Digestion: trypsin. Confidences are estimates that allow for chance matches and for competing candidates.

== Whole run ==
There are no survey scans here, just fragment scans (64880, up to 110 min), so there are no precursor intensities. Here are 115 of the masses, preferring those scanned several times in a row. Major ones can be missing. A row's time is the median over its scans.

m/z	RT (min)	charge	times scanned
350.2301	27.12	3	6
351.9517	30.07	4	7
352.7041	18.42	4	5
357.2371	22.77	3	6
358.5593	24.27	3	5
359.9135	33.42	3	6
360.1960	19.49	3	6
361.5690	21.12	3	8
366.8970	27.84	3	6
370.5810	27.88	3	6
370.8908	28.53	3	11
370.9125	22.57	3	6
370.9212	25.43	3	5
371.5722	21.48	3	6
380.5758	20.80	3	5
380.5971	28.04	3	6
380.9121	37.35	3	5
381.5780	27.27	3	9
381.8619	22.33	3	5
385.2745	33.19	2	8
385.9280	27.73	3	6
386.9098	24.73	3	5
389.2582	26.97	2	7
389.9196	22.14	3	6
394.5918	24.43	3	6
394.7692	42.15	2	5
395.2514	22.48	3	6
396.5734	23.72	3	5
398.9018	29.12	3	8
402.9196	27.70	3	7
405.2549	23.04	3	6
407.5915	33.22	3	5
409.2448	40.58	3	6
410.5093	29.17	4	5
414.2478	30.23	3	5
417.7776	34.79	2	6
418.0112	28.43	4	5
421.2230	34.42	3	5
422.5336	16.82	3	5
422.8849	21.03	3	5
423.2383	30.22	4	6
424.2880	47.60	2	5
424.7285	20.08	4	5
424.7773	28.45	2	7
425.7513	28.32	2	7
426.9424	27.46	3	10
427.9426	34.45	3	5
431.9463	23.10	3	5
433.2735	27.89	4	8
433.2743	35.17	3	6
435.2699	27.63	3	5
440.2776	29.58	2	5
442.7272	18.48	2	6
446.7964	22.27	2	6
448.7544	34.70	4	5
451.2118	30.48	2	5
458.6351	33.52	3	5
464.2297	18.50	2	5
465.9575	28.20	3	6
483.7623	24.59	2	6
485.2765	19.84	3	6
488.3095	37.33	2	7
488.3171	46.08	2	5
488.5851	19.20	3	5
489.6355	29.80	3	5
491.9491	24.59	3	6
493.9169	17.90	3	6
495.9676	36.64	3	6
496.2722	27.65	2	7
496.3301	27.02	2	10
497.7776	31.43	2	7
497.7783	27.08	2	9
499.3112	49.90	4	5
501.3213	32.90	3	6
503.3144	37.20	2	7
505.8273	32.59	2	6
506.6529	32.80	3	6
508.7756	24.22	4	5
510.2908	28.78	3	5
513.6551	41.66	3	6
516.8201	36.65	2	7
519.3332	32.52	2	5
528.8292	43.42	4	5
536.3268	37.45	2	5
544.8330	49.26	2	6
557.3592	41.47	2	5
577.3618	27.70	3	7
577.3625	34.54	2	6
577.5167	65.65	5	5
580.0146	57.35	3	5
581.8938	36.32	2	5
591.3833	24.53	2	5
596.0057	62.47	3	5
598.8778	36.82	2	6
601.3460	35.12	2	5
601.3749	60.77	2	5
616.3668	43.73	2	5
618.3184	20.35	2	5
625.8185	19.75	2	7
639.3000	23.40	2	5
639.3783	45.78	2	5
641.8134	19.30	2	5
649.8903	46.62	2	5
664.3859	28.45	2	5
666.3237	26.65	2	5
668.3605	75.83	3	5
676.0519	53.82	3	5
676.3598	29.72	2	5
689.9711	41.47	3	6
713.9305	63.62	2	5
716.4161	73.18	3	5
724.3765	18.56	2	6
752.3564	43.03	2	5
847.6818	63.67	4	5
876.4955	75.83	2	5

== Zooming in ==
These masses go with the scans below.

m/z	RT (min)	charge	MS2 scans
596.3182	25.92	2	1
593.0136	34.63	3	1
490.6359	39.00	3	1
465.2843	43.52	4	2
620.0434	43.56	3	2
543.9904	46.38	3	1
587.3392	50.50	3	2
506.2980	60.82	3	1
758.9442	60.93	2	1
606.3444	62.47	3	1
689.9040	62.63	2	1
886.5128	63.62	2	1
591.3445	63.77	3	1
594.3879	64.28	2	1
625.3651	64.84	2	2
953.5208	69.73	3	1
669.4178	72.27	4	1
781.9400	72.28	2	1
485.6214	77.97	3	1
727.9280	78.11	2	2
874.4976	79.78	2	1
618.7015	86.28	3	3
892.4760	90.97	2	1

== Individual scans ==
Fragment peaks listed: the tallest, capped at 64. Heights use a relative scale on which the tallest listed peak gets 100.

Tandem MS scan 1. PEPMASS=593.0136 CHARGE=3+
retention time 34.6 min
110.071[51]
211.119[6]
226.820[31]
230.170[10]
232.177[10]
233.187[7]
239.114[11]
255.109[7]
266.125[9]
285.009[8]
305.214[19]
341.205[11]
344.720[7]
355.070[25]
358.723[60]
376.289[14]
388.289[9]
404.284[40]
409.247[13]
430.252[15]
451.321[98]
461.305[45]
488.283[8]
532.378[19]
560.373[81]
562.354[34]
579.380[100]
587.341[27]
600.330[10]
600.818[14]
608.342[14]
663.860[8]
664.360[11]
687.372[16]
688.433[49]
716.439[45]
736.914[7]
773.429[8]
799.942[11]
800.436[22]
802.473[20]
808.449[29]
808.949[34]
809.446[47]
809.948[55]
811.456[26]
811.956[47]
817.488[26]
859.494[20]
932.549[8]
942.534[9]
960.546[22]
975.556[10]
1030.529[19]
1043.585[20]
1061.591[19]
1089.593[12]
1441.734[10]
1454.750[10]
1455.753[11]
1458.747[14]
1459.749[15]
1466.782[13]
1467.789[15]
Match: (tmtpro)-VGVQNGTTHQK(tmtpro)
Chance of being right: 99%
Identified fragments:
| m/z | ion |
|---|---|
| 451.321 | y1 |
| 579.380 | y2 |
| 716.439 | y3 |
| 358.723 | y3²⁺ |
| 817.488 | y4 |
| 409.247 | y4²⁺ |
| 975.556 | y6 |
| 488.283 | y6²⁺ |
| 1089.593 | y7 |
| 687.372 | y10²⁺ |
| 404.284 | b1 |
| 461.305 | b2 |
| 560.373 | b3 |
| 688.433 | b4 |
| 802.473 | b5 |
| 859.494 | b6 |
| 960.546 | b7 |
| 1061.591 | b8 |
| 663.860 | b10²⁺ |
| 562.354 | y2-NH3 |
| 600.330 | y8-H2O²⁺ |
| 600.818 | y8-NH3²⁺ |
| 942.534 | b7-H2O |
| 1043.585 | b8-H2O |
| 376.289 | a1 |
| 532.378 | a3 |
| 932.549 | a7 |
| 587.341 | precursor-NH3³⁺ |
| 211.119 | internal TH-CO |
| 239.114 | internal TH |
| 266.125 | internal HQ |
| 110.071 | H immonium |
| 305.214 | tag ion |
| 664.360 | b10²⁺+i |

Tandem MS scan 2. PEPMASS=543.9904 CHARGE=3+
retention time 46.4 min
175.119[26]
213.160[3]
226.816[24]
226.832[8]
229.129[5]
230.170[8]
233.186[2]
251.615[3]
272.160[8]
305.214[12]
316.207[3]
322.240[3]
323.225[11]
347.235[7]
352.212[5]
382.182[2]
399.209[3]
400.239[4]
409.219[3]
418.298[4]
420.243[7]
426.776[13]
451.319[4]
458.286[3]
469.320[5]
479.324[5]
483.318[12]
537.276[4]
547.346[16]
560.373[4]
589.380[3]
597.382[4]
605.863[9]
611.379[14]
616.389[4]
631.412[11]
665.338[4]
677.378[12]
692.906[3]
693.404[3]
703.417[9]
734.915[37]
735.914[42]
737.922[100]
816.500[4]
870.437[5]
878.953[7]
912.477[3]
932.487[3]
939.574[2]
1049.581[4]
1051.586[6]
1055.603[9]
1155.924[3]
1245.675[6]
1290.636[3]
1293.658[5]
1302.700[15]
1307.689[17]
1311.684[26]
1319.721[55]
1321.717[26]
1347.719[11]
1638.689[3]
Match: (tmtpro)-DK(tmtpro)LQQYAR
Chance of being right: 99%
Identified fragments:
| m/z | ion |
|---|---|
| 175.119 | y1 |
| 409.219 | y3 |
| 537.276 | y4 |
| 665.338 | y5 |
| 605.863 | y7²⁺ |
| 420.243 | b1 |
| 426.776 | b2²⁺ |
| 483.318 | b3²⁺ |
| 547.346 | b4²⁺ |
| 611.379 | b5²⁺ |
| 692.906 | b6²⁺ |
| 229.129 | y2-NH3 |
| 305.214 | tag ion |
| 693.404 | b6²⁺+i |

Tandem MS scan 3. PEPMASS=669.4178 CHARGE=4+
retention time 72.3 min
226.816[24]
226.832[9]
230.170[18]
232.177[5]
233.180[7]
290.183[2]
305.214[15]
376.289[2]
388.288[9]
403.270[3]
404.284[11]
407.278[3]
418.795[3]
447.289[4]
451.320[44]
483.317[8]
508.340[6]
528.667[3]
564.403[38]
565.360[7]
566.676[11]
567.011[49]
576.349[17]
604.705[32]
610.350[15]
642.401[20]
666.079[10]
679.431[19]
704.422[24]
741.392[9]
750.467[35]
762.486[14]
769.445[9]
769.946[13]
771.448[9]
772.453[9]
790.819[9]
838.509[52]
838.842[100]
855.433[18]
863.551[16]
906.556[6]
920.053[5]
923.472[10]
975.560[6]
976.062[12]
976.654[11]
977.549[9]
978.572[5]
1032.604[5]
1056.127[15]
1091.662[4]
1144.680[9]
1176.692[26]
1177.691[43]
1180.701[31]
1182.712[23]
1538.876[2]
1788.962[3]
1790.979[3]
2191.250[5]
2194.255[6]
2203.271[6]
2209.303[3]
Match: (tmtpro)-VK(tmtpro)EADK(tmtpro)DIIADLK(tmtpro)
Chance of being right: 99%
Identified fragments:
| m/z | ion |
|---|---|
| 451.320 | y1 |
| 564.403 | y2 |
| 679.431 | y3 |
| 750.467 | y4 |
| 863.551 | y5 |
| 1091.662 | y7 |
| 762.486 | y8²⁺ |
| 404.284 | b1 |
| 418.795 | b2²⁺ |
| 483.317 | b3²⁺ |
| 576.349 | b5²⁺ |
| 528.667 | b6³⁺ |
| 567.011 | b7³⁺ |
| 906.556 | b8²⁺ |
| 604.705 | b8³⁺ |
| 642.401 | b9³⁺ |
| 666.079 | b10³⁺ |
| 1056.127 | b11²⁺ |
| 704.422 | b11³⁺ |
| 376.289 | a1 |
| 305.214 | tag ion |

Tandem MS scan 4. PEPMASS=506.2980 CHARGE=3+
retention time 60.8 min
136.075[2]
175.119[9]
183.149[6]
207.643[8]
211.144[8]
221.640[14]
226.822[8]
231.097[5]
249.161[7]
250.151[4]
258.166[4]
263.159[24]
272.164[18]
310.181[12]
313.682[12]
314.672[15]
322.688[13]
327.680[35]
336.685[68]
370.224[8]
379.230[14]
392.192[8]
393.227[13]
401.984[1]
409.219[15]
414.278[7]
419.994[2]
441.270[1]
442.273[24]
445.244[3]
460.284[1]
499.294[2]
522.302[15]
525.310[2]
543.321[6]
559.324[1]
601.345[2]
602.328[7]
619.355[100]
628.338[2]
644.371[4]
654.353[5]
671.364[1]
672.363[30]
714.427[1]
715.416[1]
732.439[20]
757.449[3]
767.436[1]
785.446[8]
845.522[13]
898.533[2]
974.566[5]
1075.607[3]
Match: (tmtpro)-HTEILPLYAR
Chance of being right: 99%
Identified fragments:
| m/z | ion |
|---|---|
| 175.119 | y1 |
| 409.219 | y3 |
| 522.302 | y4 |
| 619.355 | y5 |
| 310.181 | y5²⁺ |
| 732.439 | y6 |
| 845.522 | y7 |
| 974.566 | y8 |
| 1075.607 | y9 |
| 442.273 | b1 |
| 221.640 | b1²⁺ |
| 543.321 | b2 |
| 272.164 | b2²⁺ |
| 672.363 | b3 |
| 336.685 | b3²⁺ |
| 785.446 | b4 |
| 393.227 | b4²⁺ |
| 898.533 | b5 |
| 392.192 | y3-NH3 |
| 602.328 | y5-NH3 |
| 715.416 | y6-NH3 |
| 525.310 | b2-H2O |
| 263.159 | b2-H2O²⁺ |
| 654.353 | b3-H2O |
| 327.680 | b3-H2O²⁺ |
| 767.436 | b4-H2O |
| 414.278 | a1 |
| 644.371 | a3 |
| 757.449 | a4 |
| 183.149 | internal LP-CO |
| 211.144 | internal LP |
| 231.097 | internal TE |
| 445.244 | internal PLYA |
| 136.075 | Y immonium |

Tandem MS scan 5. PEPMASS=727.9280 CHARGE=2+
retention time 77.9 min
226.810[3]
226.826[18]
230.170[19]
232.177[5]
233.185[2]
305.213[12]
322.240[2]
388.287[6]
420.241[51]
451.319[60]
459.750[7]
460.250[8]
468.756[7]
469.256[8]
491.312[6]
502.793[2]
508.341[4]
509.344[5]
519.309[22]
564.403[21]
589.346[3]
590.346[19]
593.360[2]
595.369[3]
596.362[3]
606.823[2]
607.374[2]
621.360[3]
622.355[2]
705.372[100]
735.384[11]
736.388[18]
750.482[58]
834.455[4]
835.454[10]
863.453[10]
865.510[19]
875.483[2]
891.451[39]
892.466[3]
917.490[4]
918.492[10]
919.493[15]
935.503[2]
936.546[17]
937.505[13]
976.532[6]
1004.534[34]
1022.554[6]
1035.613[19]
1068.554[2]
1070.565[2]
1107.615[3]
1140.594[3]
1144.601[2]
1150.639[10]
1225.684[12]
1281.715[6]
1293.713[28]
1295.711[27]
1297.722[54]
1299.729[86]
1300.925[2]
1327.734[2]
Match: (tmtpro)-DVADWLK(tmtpro)
Chance of being right: 99%
Identified fragments:
| m/z | ion |
|---|---|
| 451.319 | y1 |
| 564.403 | y2 |
| 750.482 | y3 |
| 865.510 | y4 |
| 936.546 | y5 |
| 1035.613 | y6 |
| 420.241 | b1 |
| 519.309 | b2 |
| 590.346 | b3 |
| 705.372 | b4 |
| 891.451 | b5 |
| 1004.534 | b6 |
| 491.312 | a2 |
| 863.453 | a5 |
| 305.213 | tag ion |

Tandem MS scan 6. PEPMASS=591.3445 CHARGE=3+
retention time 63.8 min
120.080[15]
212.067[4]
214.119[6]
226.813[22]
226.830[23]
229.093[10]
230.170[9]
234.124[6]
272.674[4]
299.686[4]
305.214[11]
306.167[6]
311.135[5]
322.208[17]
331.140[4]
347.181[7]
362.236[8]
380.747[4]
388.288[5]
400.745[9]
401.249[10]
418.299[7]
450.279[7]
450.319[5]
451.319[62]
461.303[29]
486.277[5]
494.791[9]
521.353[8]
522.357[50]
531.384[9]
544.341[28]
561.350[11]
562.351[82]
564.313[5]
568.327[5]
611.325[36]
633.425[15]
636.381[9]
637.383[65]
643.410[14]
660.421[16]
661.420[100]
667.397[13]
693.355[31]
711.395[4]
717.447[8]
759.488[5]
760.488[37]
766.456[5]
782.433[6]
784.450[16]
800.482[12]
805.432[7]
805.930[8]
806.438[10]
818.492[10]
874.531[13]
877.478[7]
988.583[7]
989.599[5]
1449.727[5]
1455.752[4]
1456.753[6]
Match: (tmtpro)-GVTVVNNFDAK(tmtpro)
Chance of being right: 99%
Identified fragments:
| m/z | ion |
|---|---|
| 451.319 | y1 |
| 522.357 | y2 |
| 637.383 | y3 |
| 784.450 | y4 |
| 362.236 | b1 |
| 461.303 | b2 |
| 562.351 | b3 |
| 661.420 | b4 |
| 760.488 | b5 |
| 874.531 | b6 |
| 544.341 | b3-H2O |
| 643.410 | b4-H2O |
| 633.425 | a4 |
| 214.119 | internal VN |
| 229.093 | internal NN |
| 120.080 | F immonium |
| 305.214 | tag ion |
Probable co-eluting peptide: (tmtpro)-LIEGTVAAVPPQGGR (3+, m/z 590.35): b2 531.384, y6 611.325, b3 660.421, b4 717.447, b5 818.492

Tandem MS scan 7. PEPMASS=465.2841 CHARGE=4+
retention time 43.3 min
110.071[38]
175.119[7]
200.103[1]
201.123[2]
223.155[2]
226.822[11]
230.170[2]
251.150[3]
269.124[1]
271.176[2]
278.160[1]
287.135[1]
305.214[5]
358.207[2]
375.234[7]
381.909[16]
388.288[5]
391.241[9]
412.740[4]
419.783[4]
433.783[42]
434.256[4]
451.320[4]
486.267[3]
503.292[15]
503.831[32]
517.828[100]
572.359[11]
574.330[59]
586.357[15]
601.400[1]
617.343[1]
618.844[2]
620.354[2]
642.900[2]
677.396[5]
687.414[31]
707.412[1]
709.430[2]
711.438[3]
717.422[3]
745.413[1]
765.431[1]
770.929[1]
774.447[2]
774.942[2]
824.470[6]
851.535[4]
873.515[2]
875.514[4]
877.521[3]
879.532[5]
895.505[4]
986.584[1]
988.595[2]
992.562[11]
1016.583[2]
Match: (tmtpro)-EK(tmtpro)PAHLAQSIR
Chance of being right: 99%
Identified fragments:
| m/z | ion |
|---|---|
| 175.119 | y1 |
| 375.234 | y3 |
| 503.292 | y4 |
| 574.330 | y5 |
| 687.414 | y6 |
| 824.470 | y7 |
| 412.740 | y7²⁺ |
| 895.505 | y8 |
| 992.562 | y9 |
| 434.256 | b1 |
| 433.783 | b2²⁺ |
| 517.828 | b4²⁺ |
| 586.357 | b5²⁺ |
| 391.241 | b5³⁺ |
| 642.900 | b6²⁺ |
| 271.176 | y2-NH3 |
| 358.207 | y3-NH3 |
| 486.267 | y4-NH3 |
| 200.103 | internal AQ |
| 201.123 | internal SI |
| 223.155 | internal HL-CO |
| 251.150 | internal HL |
| 269.124 | internal AQS-H2O |
| 287.135 | internal AQS |
| 601.400 | internal K(tmtpro)PA |
| 110.071 | H immonium |
| 305.214 | tag ion |

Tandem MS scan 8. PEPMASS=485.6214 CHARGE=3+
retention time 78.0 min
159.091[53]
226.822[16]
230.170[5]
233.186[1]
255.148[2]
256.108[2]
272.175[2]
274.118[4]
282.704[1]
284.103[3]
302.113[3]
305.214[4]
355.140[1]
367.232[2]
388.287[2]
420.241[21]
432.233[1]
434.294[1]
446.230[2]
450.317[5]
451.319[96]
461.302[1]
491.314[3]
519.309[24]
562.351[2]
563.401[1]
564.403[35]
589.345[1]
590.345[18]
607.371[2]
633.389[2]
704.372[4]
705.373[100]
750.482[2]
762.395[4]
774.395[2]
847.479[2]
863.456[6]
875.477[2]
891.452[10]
Same neutral mass as scan 5, at another charge and at about the same time. Shared peaks include scan 5's b1, b2, b3, b4, b5, y1, y2 and y3.
Match: (tmtpro)-DVADWLK(tmtpro)
Chance of being right: 99%
Identified fragments:
| m/z | ion |
|---|---|
| 451.319 | y1 |
| 564.403 | y2 |
| 282.704 | y2²⁺ |
| 750.482 | y3 |
| 420.241 | b1 |
| 519.309 | b2 |
| 590.345 | b3 |
| 705.373 | b4 |
| 891.452 | b5 |
| 434.294 | y1-NH3 |
| 367.232 | y3-NH3²⁺ |
| 491.314 | a2 |
| 562.351 | a3 |
| 863.456 | a5 |
| 274.118 | internal DW-CO |
| 302.113 | internal DW |
| 159.091 | W immonium |
| 305.214 | tag ion |

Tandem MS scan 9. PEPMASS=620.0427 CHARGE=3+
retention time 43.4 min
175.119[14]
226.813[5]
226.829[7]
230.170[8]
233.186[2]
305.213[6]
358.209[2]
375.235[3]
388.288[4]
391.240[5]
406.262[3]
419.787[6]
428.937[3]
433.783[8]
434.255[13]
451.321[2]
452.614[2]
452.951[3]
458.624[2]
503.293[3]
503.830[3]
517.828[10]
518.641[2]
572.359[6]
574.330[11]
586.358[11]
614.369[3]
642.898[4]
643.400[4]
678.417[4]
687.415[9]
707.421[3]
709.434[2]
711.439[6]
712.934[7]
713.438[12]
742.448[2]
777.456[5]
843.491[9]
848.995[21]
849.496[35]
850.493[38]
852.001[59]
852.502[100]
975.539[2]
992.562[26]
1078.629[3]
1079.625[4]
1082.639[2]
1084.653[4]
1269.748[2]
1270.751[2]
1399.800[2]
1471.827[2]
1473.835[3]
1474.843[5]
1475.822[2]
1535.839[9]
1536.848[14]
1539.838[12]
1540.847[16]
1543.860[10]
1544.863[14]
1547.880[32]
Same neutral mass as scan 7, in a different charge state and at about the same time. Recurring here: that scan's b5²⁺, b6²⁺, y1, y3, y4, y5, y6 and y9.
Match: (tmtpro)-EK(tmtpro)PAHLAQSIR
Chance of being right: 99%
Identified fragments:
| m/z | ion |
|---|---|
| 175.119 | y1 |
| 375.235 | y3 |
| 503.293 | y4 |
| 574.330 | y5 |
| 687.415 | y6 |
| 992.562 | y9 |
| 712.934 | y10²⁺ |
| 434.255 | b1 |
| 433.783 | b2²⁺ |
| 517.828 | b4²⁺ |
| 586.358 | b5²⁺ |
| 642.898 | b6²⁺ |
| 678.417 | b7²⁺ |
| 742.448 | b8²⁺ |
| 358.209 | y3-NH3 |
| 975.539 | y9-NH3 |
| 777.456 | b9-NH3²⁺ |
| 406.262 | a1 |
| 614.369 | precursor-NH3³⁺ |
| 305.213 | tag ion |
| 643.400 | b6²⁺+i |

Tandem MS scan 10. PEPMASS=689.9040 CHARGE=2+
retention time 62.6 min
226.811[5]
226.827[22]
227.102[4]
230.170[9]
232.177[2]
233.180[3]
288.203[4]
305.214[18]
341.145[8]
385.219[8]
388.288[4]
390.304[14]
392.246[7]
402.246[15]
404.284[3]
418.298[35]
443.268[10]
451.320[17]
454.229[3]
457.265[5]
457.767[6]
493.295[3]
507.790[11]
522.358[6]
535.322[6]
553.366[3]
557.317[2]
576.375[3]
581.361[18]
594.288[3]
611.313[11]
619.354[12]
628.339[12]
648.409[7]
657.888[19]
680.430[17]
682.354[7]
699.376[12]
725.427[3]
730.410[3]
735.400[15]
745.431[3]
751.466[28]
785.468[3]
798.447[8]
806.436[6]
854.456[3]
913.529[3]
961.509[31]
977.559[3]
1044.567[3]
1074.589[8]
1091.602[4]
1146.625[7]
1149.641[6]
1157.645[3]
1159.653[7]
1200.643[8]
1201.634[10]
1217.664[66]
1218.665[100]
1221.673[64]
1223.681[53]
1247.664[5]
Match: (tmtpro)-IYVAPENLR
Chance of being right: 99%
Identified fragments:
| m/z | ion |
|---|---|
| 288.203 | y2 |
| 402.246 | y3 |
| 628.339 | y5 |
| 699.376 | y6 |
| 798.447 | y7 |
| 961.509 | y8 |
| 418.298 | b1 |
| 581.361 | b2 |
| 680.430 | b3 |
| 751.466 | b4 |
| 977.559 | b6 |
| 1091.602 | b7 |
| 385.219 | y3-NH3 |
| 611.313 | y5-NH3 |
| 682.354 | y6-NH3 |
| 390.304 | a1 |
| 553.366 | a2 |
| 341.145 | internal PEN |
| 454.229 | internal PENL |
| 305.214 | tag ion |

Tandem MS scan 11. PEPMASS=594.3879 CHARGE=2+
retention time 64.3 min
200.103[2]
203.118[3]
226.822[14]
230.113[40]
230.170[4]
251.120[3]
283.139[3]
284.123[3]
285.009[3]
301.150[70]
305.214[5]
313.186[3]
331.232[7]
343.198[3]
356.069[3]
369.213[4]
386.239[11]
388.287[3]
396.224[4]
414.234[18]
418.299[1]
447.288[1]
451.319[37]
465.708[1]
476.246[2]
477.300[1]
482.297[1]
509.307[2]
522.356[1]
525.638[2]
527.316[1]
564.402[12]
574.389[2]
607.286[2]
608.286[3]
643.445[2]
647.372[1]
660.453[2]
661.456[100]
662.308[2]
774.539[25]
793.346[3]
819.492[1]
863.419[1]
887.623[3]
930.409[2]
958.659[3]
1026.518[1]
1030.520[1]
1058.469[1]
Match: TQAILPLK(tmtpro)
Chance of being right: 99%
Identified fragments:
| m/z | ion |
|---|---|
| 451.319 | y1 |
| 564.402 | y2 |
| 661.456 | y3 |
| 774.539 | y4 |
| 887.623 | y5 |
| 958.659 | y6 |
| 230.113 | b2 |
| 301.150 | b3 |
| 414.234 | b4 |
| 527.316 | b5 |
| 643.445 | y3-H2O |
| 283.139 | b3-H2O |
| 284.123 | b3-NH3 |
| 396.224 | b4-H2O |
| 509.307 | b5-H2O |
| 386.239 | a4 |
| 200.103 | internal QA |
| 313.186 | internal QAI |
| 305.214 | tag ion |

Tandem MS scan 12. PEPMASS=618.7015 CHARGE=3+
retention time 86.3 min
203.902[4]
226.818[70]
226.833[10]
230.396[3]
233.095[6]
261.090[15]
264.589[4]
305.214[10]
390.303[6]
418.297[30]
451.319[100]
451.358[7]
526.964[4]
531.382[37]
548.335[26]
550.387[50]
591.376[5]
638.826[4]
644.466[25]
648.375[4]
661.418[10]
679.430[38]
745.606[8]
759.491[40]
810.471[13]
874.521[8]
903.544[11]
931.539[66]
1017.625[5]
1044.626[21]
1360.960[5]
Match: (tmtpro)-ILLDDGLMEVK(tmtpro)
Chance of being right: 99%
Identified fragments:
| m/z | ion |
|---|---|
| 451.319 | y1 |
| 550.387 | y2 |
| 679.430 | y3 |
| 810.471 | y4 |
| 418.297 | b1 |
| 531.382 | b2 |
| 644.466 | b3 |
| 759.491 | b4 |
| 874.521 | b5 |
| 931.539 | b6 |
| 1044.626 | b7 |
| 661.418 | y3-H2O |
| 390.303 | a1 |
| 903.544 | a6 |
| 233.095 | internal ME-CO |
| 261.090 | internal ME |
| 305.214 | tag ion |

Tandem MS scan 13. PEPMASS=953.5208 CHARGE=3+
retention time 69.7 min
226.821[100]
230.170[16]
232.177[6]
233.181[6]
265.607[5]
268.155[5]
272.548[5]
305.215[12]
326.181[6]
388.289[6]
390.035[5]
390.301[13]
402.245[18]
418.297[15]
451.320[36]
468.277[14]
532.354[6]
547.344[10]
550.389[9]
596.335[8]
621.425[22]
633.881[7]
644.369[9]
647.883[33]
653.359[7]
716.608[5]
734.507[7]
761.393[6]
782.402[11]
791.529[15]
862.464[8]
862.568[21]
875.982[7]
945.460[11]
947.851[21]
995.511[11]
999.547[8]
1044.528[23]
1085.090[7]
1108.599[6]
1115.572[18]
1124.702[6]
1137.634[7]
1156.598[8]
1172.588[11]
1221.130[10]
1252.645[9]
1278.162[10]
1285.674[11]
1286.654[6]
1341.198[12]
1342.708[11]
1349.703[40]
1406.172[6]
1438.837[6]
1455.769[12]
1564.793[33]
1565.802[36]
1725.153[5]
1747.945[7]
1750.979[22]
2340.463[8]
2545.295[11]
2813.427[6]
Match: (tmtpro)-IEGSGNK(tmtpro)PTNGSLSYTLENLR
Chance of being right: 99%
Identified fragments:
| m/z | ion |
|---|---|
| 402.245 | y3 |
| 644.369 | y5 |
| 995.511 | y8 |
| 1108.599 | y9 |
| 1252.645 | y11 |
| 1564.793 | y14 |
| 1156.598 | y19²⁺ |
| 1221.130 | y20²⁺ |
| 418.297 | b1 |
| 547.344 | b2 |
| 862.464 | b6 |
| 647.883 | b7²⁺ |
| 875.982 | b12²⁺ |
| 1342.708 | b20²⁺ |
| 390.301 | a1 |
| 947.851 | precursor-NH3³⁺ |
| 305.215 | tag ion |
| 1565.802 | y14+i |
Probable co-eluting peptide: (tmtpro)-YQGEYVAGLAVK(tmtpro) (2+, m/z 953.55): y1 451.320, y2 550.389, b2 596.335, y3 621.425, b3 653.359, y4 734.507, b4 782.402, y5 791.529, y6 862.568, b5 945.460, b6 1044.528, b7 1115.572, y8 1124.702, b8 1172.588, b9 1285.674, b11 1455.769

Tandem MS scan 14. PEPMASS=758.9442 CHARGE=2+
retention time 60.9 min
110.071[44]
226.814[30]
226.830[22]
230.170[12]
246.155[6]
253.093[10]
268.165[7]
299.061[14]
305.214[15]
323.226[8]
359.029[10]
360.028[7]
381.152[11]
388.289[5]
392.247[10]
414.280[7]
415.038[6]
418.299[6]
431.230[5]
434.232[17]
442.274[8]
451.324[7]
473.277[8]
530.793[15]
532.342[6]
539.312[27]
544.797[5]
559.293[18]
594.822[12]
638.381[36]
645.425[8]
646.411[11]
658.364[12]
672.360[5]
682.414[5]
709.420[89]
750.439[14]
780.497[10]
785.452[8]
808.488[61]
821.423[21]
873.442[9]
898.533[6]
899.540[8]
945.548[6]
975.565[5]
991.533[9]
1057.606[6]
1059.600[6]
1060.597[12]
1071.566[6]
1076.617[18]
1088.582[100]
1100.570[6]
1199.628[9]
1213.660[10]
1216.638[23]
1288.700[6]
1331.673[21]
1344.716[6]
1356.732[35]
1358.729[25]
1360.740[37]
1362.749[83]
Same neutral mass as scan 4, at another charge and at about the same time. The peaks in common include that scan's b1, b3, b4 and b5.
Match: (tmtpro)-HTEILPLYAR
Chance of being right: 90%
Identified fragments:
| m/z | ion |
|---|---|
| 246.155 | y2 |
| 442.274 | b1 |
| 672.360 | b3 |
| 785.452 | b4 |
| 898.533 | b5 |
| 1057.606 | y9-H2O |
| 414.280 | a1 |
| 750.439 | precursor-NH3²⁺ |
| 110.071 | H immonium |
| 305.214 | tag ion |

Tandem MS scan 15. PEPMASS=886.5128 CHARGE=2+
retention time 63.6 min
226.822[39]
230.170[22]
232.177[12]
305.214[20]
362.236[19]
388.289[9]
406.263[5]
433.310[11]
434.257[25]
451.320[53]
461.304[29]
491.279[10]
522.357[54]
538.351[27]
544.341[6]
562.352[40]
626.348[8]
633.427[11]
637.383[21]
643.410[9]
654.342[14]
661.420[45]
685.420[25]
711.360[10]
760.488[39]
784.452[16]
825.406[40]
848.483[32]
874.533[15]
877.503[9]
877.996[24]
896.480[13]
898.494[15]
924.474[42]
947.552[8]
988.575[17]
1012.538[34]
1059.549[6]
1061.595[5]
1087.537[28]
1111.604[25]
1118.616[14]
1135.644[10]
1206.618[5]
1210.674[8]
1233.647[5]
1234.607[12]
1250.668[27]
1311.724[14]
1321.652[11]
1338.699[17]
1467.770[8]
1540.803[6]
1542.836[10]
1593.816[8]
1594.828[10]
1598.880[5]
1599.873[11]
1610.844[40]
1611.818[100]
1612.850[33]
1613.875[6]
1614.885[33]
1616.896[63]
Same neutral mass as scan 6, at another charge and at about the same time. The peaks in common include scan 6's b3, b4, b5, b6, y1, y2, y3 and y4.
Match: (tmtpro)-GVTVVNNFDAK(tmtpro)
Chance of being right: 99%
Identified fragments:
| m/z | ion |
|---|---|
| 451.320 | y1 |
| 522.357 | y2 |
| 637.383 | y3 |
| 784.452 | y4 |
| 898.494 | y5 |
| 1012.538 | y6 |
| 1111.604 | y7 |
| 1210.674 | y8 |
| 1311.724 | y9 |
| 362.236 | b1 |
| 461.304 | b2 |
| 562.352 | b3 |
| 661.420 | b4 |
| 760.488 | b5 |
| 874.533 | b6 |
| 988.575 | b7 |
| 1135.644 | b8 |
| 1250.668 | b9 |
| 544.341 | b3-H2O |
| 643.410 | b4-H2O |
| 1118.616 | b8-NH3 |
| 1233.647 | b9-NH3 |
| 433.310 | a2 |
| 633.427 | a4 |
| 877.503 | precursor-H2O²⁺ |
| 877.996 | precursor-NH3²⁺ |
| 305.214 | tag ion |
Probable co-eluting peptide: (tmtpro)-EGYGNVYFSK(tmtpro) (2+, m/z 886.48): b2 491.279, y2 538.351, b3 654.342, y3 685.420, b4 711.360, b5 825.406, y4 848.483, b6 924.474, y5 947.552, y6 1061.595, b7 1087.537, b8 1234.607, y9 1338.699

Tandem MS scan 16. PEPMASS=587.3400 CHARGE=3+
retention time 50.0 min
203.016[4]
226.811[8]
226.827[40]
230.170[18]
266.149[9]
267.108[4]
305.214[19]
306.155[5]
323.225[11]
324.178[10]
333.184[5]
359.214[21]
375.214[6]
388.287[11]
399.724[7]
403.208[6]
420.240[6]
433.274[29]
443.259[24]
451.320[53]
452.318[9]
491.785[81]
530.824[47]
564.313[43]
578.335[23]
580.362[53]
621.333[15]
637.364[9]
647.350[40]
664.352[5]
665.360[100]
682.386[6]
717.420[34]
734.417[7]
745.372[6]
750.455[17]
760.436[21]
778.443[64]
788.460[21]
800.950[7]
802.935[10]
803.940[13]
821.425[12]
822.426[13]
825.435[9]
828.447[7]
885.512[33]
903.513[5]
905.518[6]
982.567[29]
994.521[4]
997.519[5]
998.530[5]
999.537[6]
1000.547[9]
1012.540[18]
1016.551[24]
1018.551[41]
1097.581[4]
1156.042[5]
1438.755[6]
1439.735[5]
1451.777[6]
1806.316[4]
Match: (tmtpro)-GAMTLPPAHEK(tmtpro)
Chance of being right: 99%
Identified fragments:
| m/z | ion |
|---|---|
| 451.320 | y1 |
| 580.362 | y2 |
| 717.420 | y3 |
| 359.214 | y3²⁺ |
| 788.460 | y4 |
| 885.512 | y5 |
| 443.259 | y5²⁺ |
| 982.567 | y6 |
| 491.785 | y6²⁺ |
| 433.274 | b2 |
| 564.313 | b3 |
| 665.360 | b4 |
| 778.443 | b5 |
| 647.350 | b4-H2O |
| 760.436 | b5-H2O |
| 637.364 | a4 |
| 750.455 | a5 |
| 266.149 | internal PPA |
| 267.108 | internal HE |
| 306.155 | internal PAH |
| 403.208 | internal PPAH |
| 305.214 | tag ion |

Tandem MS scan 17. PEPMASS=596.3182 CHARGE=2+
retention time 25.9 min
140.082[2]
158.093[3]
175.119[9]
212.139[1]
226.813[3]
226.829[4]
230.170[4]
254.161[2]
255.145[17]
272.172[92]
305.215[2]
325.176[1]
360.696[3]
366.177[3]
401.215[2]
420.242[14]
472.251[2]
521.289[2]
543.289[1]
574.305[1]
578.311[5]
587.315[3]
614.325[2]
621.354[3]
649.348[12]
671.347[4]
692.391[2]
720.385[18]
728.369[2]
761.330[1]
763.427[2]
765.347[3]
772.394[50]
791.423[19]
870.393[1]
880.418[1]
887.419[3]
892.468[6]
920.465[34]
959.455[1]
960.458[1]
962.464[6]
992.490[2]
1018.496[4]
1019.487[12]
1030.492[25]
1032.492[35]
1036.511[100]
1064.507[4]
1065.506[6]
Match: (tmtpro)-DTGAAAEPR
Chance of being right: 99%
Identified fragments:
| m/z | ion |
|---|---|
| 175.119 | y1 |
| 272.172 | y2 |
| 401.215 | y3 |
| 472.251 | y4 |
| 543.289 | y5 |
| 614.325 | y6 |
| 671.347 | y7 |
| 772.394 | y8 |
| 420.242 | b1 |
| 521.289 | b2 |
| 578.311 | b3 |
| 649.348 | b4 |
| 720.385 | b5 |
| 791.423 | b6 |
| 920.465 | b7 |
| 158.093 | y1-NH3 |
| 254.161 | y2-H2O |
| 255.145 | y2-NH3 |
| 621.354 | a4 |
| 692.391 | a5 |
| 763.427 | a6 |
| 892.468 | a7 |
| 587.315 | precursor-H2O²⁺ |
| 305.215 | tag ion |

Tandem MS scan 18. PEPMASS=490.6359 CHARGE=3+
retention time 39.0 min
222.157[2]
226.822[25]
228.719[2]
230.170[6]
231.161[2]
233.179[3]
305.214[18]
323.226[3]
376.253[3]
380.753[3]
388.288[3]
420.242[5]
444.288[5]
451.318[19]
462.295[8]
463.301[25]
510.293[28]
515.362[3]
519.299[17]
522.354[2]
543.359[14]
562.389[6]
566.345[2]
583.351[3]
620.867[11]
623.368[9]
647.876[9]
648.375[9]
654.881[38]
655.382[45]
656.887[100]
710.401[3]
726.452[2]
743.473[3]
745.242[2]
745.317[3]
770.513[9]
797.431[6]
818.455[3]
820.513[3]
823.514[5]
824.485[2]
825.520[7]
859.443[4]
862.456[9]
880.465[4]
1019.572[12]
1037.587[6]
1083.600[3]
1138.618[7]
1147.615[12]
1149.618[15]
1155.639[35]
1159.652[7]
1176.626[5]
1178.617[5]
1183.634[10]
Match: (tmtpro)-RVLSSGDK(tmtpro)
Chance of being right: 99%
Identified fragments:
| m/z | ion |
|---|---|
| 451.318 | y1 |
| 566.345 | y2 |
| 623.368 | y3 |
| 710.401 | y4 |
| 797.431 | y5 |
| 231.161 | b1²⁺ |
| 380.753 | b4²⁺ |
| 1019.572 | b7 |
| 510.293 | b7²⁺ |
| 543.359 | b2-NH3 |
| 743.473 | b4-NH3 |
| 305.214 | tag ion |

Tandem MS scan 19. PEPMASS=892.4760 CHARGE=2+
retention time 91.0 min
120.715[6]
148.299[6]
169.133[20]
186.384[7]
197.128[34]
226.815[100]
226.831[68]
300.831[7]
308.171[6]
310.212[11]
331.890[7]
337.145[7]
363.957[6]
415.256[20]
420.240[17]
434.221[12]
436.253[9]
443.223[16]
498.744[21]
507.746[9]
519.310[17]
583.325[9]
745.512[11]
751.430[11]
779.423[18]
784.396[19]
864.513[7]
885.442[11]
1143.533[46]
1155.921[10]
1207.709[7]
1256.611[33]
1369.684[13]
Match: (tmtpro)-MFSNTEELLPVIS
Chance of being right: 99%
Identified fragments:
| m/z | ion |
|---|---|
| 415.256 | y4 |
| 436.253 | b1 |
| 583.325 | b2 |
| 784.396 | b4 |
| 885.442 | b5 |
| 1143.533 | b7 |
| 1256.611 | b8 |
| 1369.684 | b9 |
| 310.212 | internal LPV |

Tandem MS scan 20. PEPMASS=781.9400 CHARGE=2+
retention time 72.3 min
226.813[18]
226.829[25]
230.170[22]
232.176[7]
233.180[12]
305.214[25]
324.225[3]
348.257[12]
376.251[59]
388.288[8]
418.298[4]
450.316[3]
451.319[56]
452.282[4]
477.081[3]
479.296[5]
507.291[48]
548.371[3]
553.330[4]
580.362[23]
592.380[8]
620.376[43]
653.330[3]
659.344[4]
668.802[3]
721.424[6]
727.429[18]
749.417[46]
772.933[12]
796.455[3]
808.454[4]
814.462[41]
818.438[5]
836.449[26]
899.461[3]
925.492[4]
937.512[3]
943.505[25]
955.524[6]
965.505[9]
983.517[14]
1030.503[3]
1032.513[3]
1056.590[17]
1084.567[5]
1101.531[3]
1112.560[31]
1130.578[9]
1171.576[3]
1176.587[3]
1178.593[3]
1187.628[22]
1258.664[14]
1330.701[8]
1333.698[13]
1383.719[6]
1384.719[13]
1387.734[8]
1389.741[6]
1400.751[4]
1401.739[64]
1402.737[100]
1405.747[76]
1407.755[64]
Match: (tmtpro)-AMLESFEK(tmtpro)
Chance of being right: 99%
Identified fragments:
| m/z | ion |
|---|---|
| 451.319 | y1 |
| 580.362 | y2 |
| 727.429 | y3 |
| 814.462 | y4 |
| 943.505 | y5 |
| 1056.590 | y6 |
| 1187.628 | y7 |
| 376.251 | b1 |
| 507.291 | b2 |
| 620.376 | b3 |
| 749.417 | b4 |
| 836.449 | b5 |
| 983.517 | b6 |
| 1112.560 | b7 |
| 796.455 | y4-H2O |
| 925.492 | y5-H2O |
| 818.438 | b5-H2O |
| 965.505 | b6-H2O |
| 348.257 | a1 |
| 479.296 | a2 |
| 592.380 | a3 |
| 721.424 | a4 |
| 808.454 | a5 |
| 955.524 | a6 |
| 1084.567 | a7 |
| 772.933 | precursor-H2O²⁺ |
| 305.214 | tag ion |

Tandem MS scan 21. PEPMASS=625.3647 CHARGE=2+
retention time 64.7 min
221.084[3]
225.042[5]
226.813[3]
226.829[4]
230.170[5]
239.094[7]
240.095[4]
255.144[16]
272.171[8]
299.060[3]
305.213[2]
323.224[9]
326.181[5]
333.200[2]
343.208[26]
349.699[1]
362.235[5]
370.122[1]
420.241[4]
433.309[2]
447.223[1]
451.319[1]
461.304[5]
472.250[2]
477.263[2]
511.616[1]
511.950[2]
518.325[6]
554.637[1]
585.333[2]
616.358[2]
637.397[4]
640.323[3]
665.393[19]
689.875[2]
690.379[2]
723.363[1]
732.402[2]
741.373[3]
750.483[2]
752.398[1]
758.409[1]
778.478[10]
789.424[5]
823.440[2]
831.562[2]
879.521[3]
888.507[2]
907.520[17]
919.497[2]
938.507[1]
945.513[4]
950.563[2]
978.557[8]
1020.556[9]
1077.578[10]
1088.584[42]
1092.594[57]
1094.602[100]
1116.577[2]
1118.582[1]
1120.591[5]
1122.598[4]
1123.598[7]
Match: (tmtpro)-GVGFLEAPR
Chance of being right: 99%
Identified fragments:
| m/z | ion |
|---|---|
| 272.171 | y2 |
| 343.208 | y3 |
| 472.250 | y4 |
| 585.333 | y5 |
| 732.402 | y6 |
| 789.424 | y7 |
| 362.235 | b1 |
| 461.304 | b2 |
| 518.325 | b3 |
| 665.393 | b4 |
| 778.478 | b5 |
| 907.520 | b6 |
| 978.557 | b7 |
| 255.144 | y2-NH3 |
| 326.181 | y3-NH3 |
| 433.309 | a2 |
| 637.397 | a4 |
| 750.483 | a5 |
| 879.521 | a6 |
| 950.563 | a7 |
| 616.358 | precursor-H2O²⁺ |
| 447.223 | internal GFLE |
| 305.213 | tag ion |

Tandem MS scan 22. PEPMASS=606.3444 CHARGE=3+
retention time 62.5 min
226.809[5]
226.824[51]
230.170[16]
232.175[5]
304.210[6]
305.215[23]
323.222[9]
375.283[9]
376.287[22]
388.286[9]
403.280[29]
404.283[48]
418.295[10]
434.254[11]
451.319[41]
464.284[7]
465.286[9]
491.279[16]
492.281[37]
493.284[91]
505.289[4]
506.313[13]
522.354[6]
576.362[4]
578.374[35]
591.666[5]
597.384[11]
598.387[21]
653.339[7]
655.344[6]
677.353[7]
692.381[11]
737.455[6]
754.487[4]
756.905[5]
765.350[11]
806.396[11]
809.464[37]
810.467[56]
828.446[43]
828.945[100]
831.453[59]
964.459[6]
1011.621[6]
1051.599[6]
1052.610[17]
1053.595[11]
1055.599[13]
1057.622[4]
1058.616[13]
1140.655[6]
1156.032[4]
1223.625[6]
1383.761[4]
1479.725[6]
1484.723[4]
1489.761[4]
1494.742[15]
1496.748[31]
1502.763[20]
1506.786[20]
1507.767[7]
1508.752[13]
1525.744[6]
Match: (tmtpro)-EGWETGVFK(tmtpro)R
Chance of being right: 90%
Identified fragments:
| m/z | ion |
|---|---|
| 304.210 | y2²⁺ |
| 754.487 | y3 |
| 1011.621 | y6 |
| 506.313 | y6²⁺ |
| 1140.655 | y7 |
| 1383.761 | y9 |
| 692.381 | y9²⁺ |
| 434.254 | b1 |
| 491.279 | b2 |
| 677.353 | b3 |
| 806.396 | b4 |
| 964.459 | b6 |
| 737.455 | y3-NH3 |
| 305.215 | tag ion |

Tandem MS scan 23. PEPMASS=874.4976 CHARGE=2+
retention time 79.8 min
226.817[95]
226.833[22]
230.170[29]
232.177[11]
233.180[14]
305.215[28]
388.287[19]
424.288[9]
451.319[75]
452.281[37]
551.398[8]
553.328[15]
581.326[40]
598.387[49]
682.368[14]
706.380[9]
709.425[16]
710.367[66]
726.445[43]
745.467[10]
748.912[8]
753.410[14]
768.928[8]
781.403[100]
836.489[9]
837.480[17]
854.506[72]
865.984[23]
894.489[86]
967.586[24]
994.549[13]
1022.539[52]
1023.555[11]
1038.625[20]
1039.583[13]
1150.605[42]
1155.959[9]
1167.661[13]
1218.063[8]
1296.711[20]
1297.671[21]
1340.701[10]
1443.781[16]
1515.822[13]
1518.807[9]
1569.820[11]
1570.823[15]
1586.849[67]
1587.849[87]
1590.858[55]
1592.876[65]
Match: (tmtpro)-FEEAIQQFK(tmtpro)
Chance of being right: 99%
Identified fragments:
| m/z | ion |
|---|---|
| 451.319 | y1 |
| 598.387 | y2 |
| 726.445 | y3 |
| 854.506 | y4 |
| 967.586 | y5 |
| 1038.625 | y6 |
| 1167.661 | y7 |
| 1296.711 | y8 |
| 452.281 | b1 |
| 581.326 | b2 |
| 710.367 | b3 |
| 781.403 | b4 |
| 894.489 | b5 |
| 1022.539 | b6 |
| 1150.605 | b7 |
| 1297.671 | b8 |
| 709.425 | y3-NH3 |
| 836.489 | y4-H2O |
| 837.480 | y4-NH3 |
| 424.288 | a1 |
| 553.328 | a2 |
| 682.368 | a3 |
| 753.410 | a4 |
| 994.549 | a6 |
| 865.984 | precursor-NH3²⁺ |
| 305.215 | tag ion |

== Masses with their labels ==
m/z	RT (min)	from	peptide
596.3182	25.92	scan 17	(tmtpro)-DTGAAAEPR
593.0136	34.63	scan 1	(tmtpro)-VGVQNGTTHQK(tmtpro)
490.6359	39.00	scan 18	(tmtpro)-RVLSSGDK(tmtpro)
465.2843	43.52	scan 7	(tmtpro)-EK(tmtpro)PAHLAQSIR
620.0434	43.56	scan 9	(tmtpro)-EK(tmtpro)PAHLAQSIR
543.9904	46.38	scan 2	(tmtpro)-DK(tmtpro)LQQYAR
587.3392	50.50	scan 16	(tmtpro)-GAMTLPPAHEK(tmtpro)
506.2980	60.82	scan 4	(tmtpro)-HTEILPLYAR
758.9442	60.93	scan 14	(tmtpro)-HTEILPLYAR
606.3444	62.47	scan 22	(tmtpro)-EGWETGVFK(tmtpro)R
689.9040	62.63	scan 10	(tmtpro)-IYVAPENLR
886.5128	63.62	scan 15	(tmtpro)-GVTVVNNFDAK(tmtpro)
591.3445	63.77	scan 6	(tmtpro)-GVTVVNNFDAK(tmtpro)
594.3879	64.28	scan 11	TQAILPLK(tmtpro)
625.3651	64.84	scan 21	(tmtpro)-GVGFLEAPR
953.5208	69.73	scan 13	(tmtpro)-IEGSGNK(tmtpro)PTNGSLSYTLENLR
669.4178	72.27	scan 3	(tmtpro)-VK(tmtpro)EADK(tmtpro)DIIADLK(tmtpro)
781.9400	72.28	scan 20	(tmtpro)-AMLESFEK(tmtpro)
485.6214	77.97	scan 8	(tmtpro)-DVADWLK(tmtpro)
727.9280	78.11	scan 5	(tmtpro)-DVADWLK(tmtpro)
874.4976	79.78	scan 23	(tmtpro)-FEEAIQQFK(tmtpro)
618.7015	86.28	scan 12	(tmtpro)-ILLDDGLMEVK(tmtpro)
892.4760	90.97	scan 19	(tmtpro)-MFSNTEELLPVIS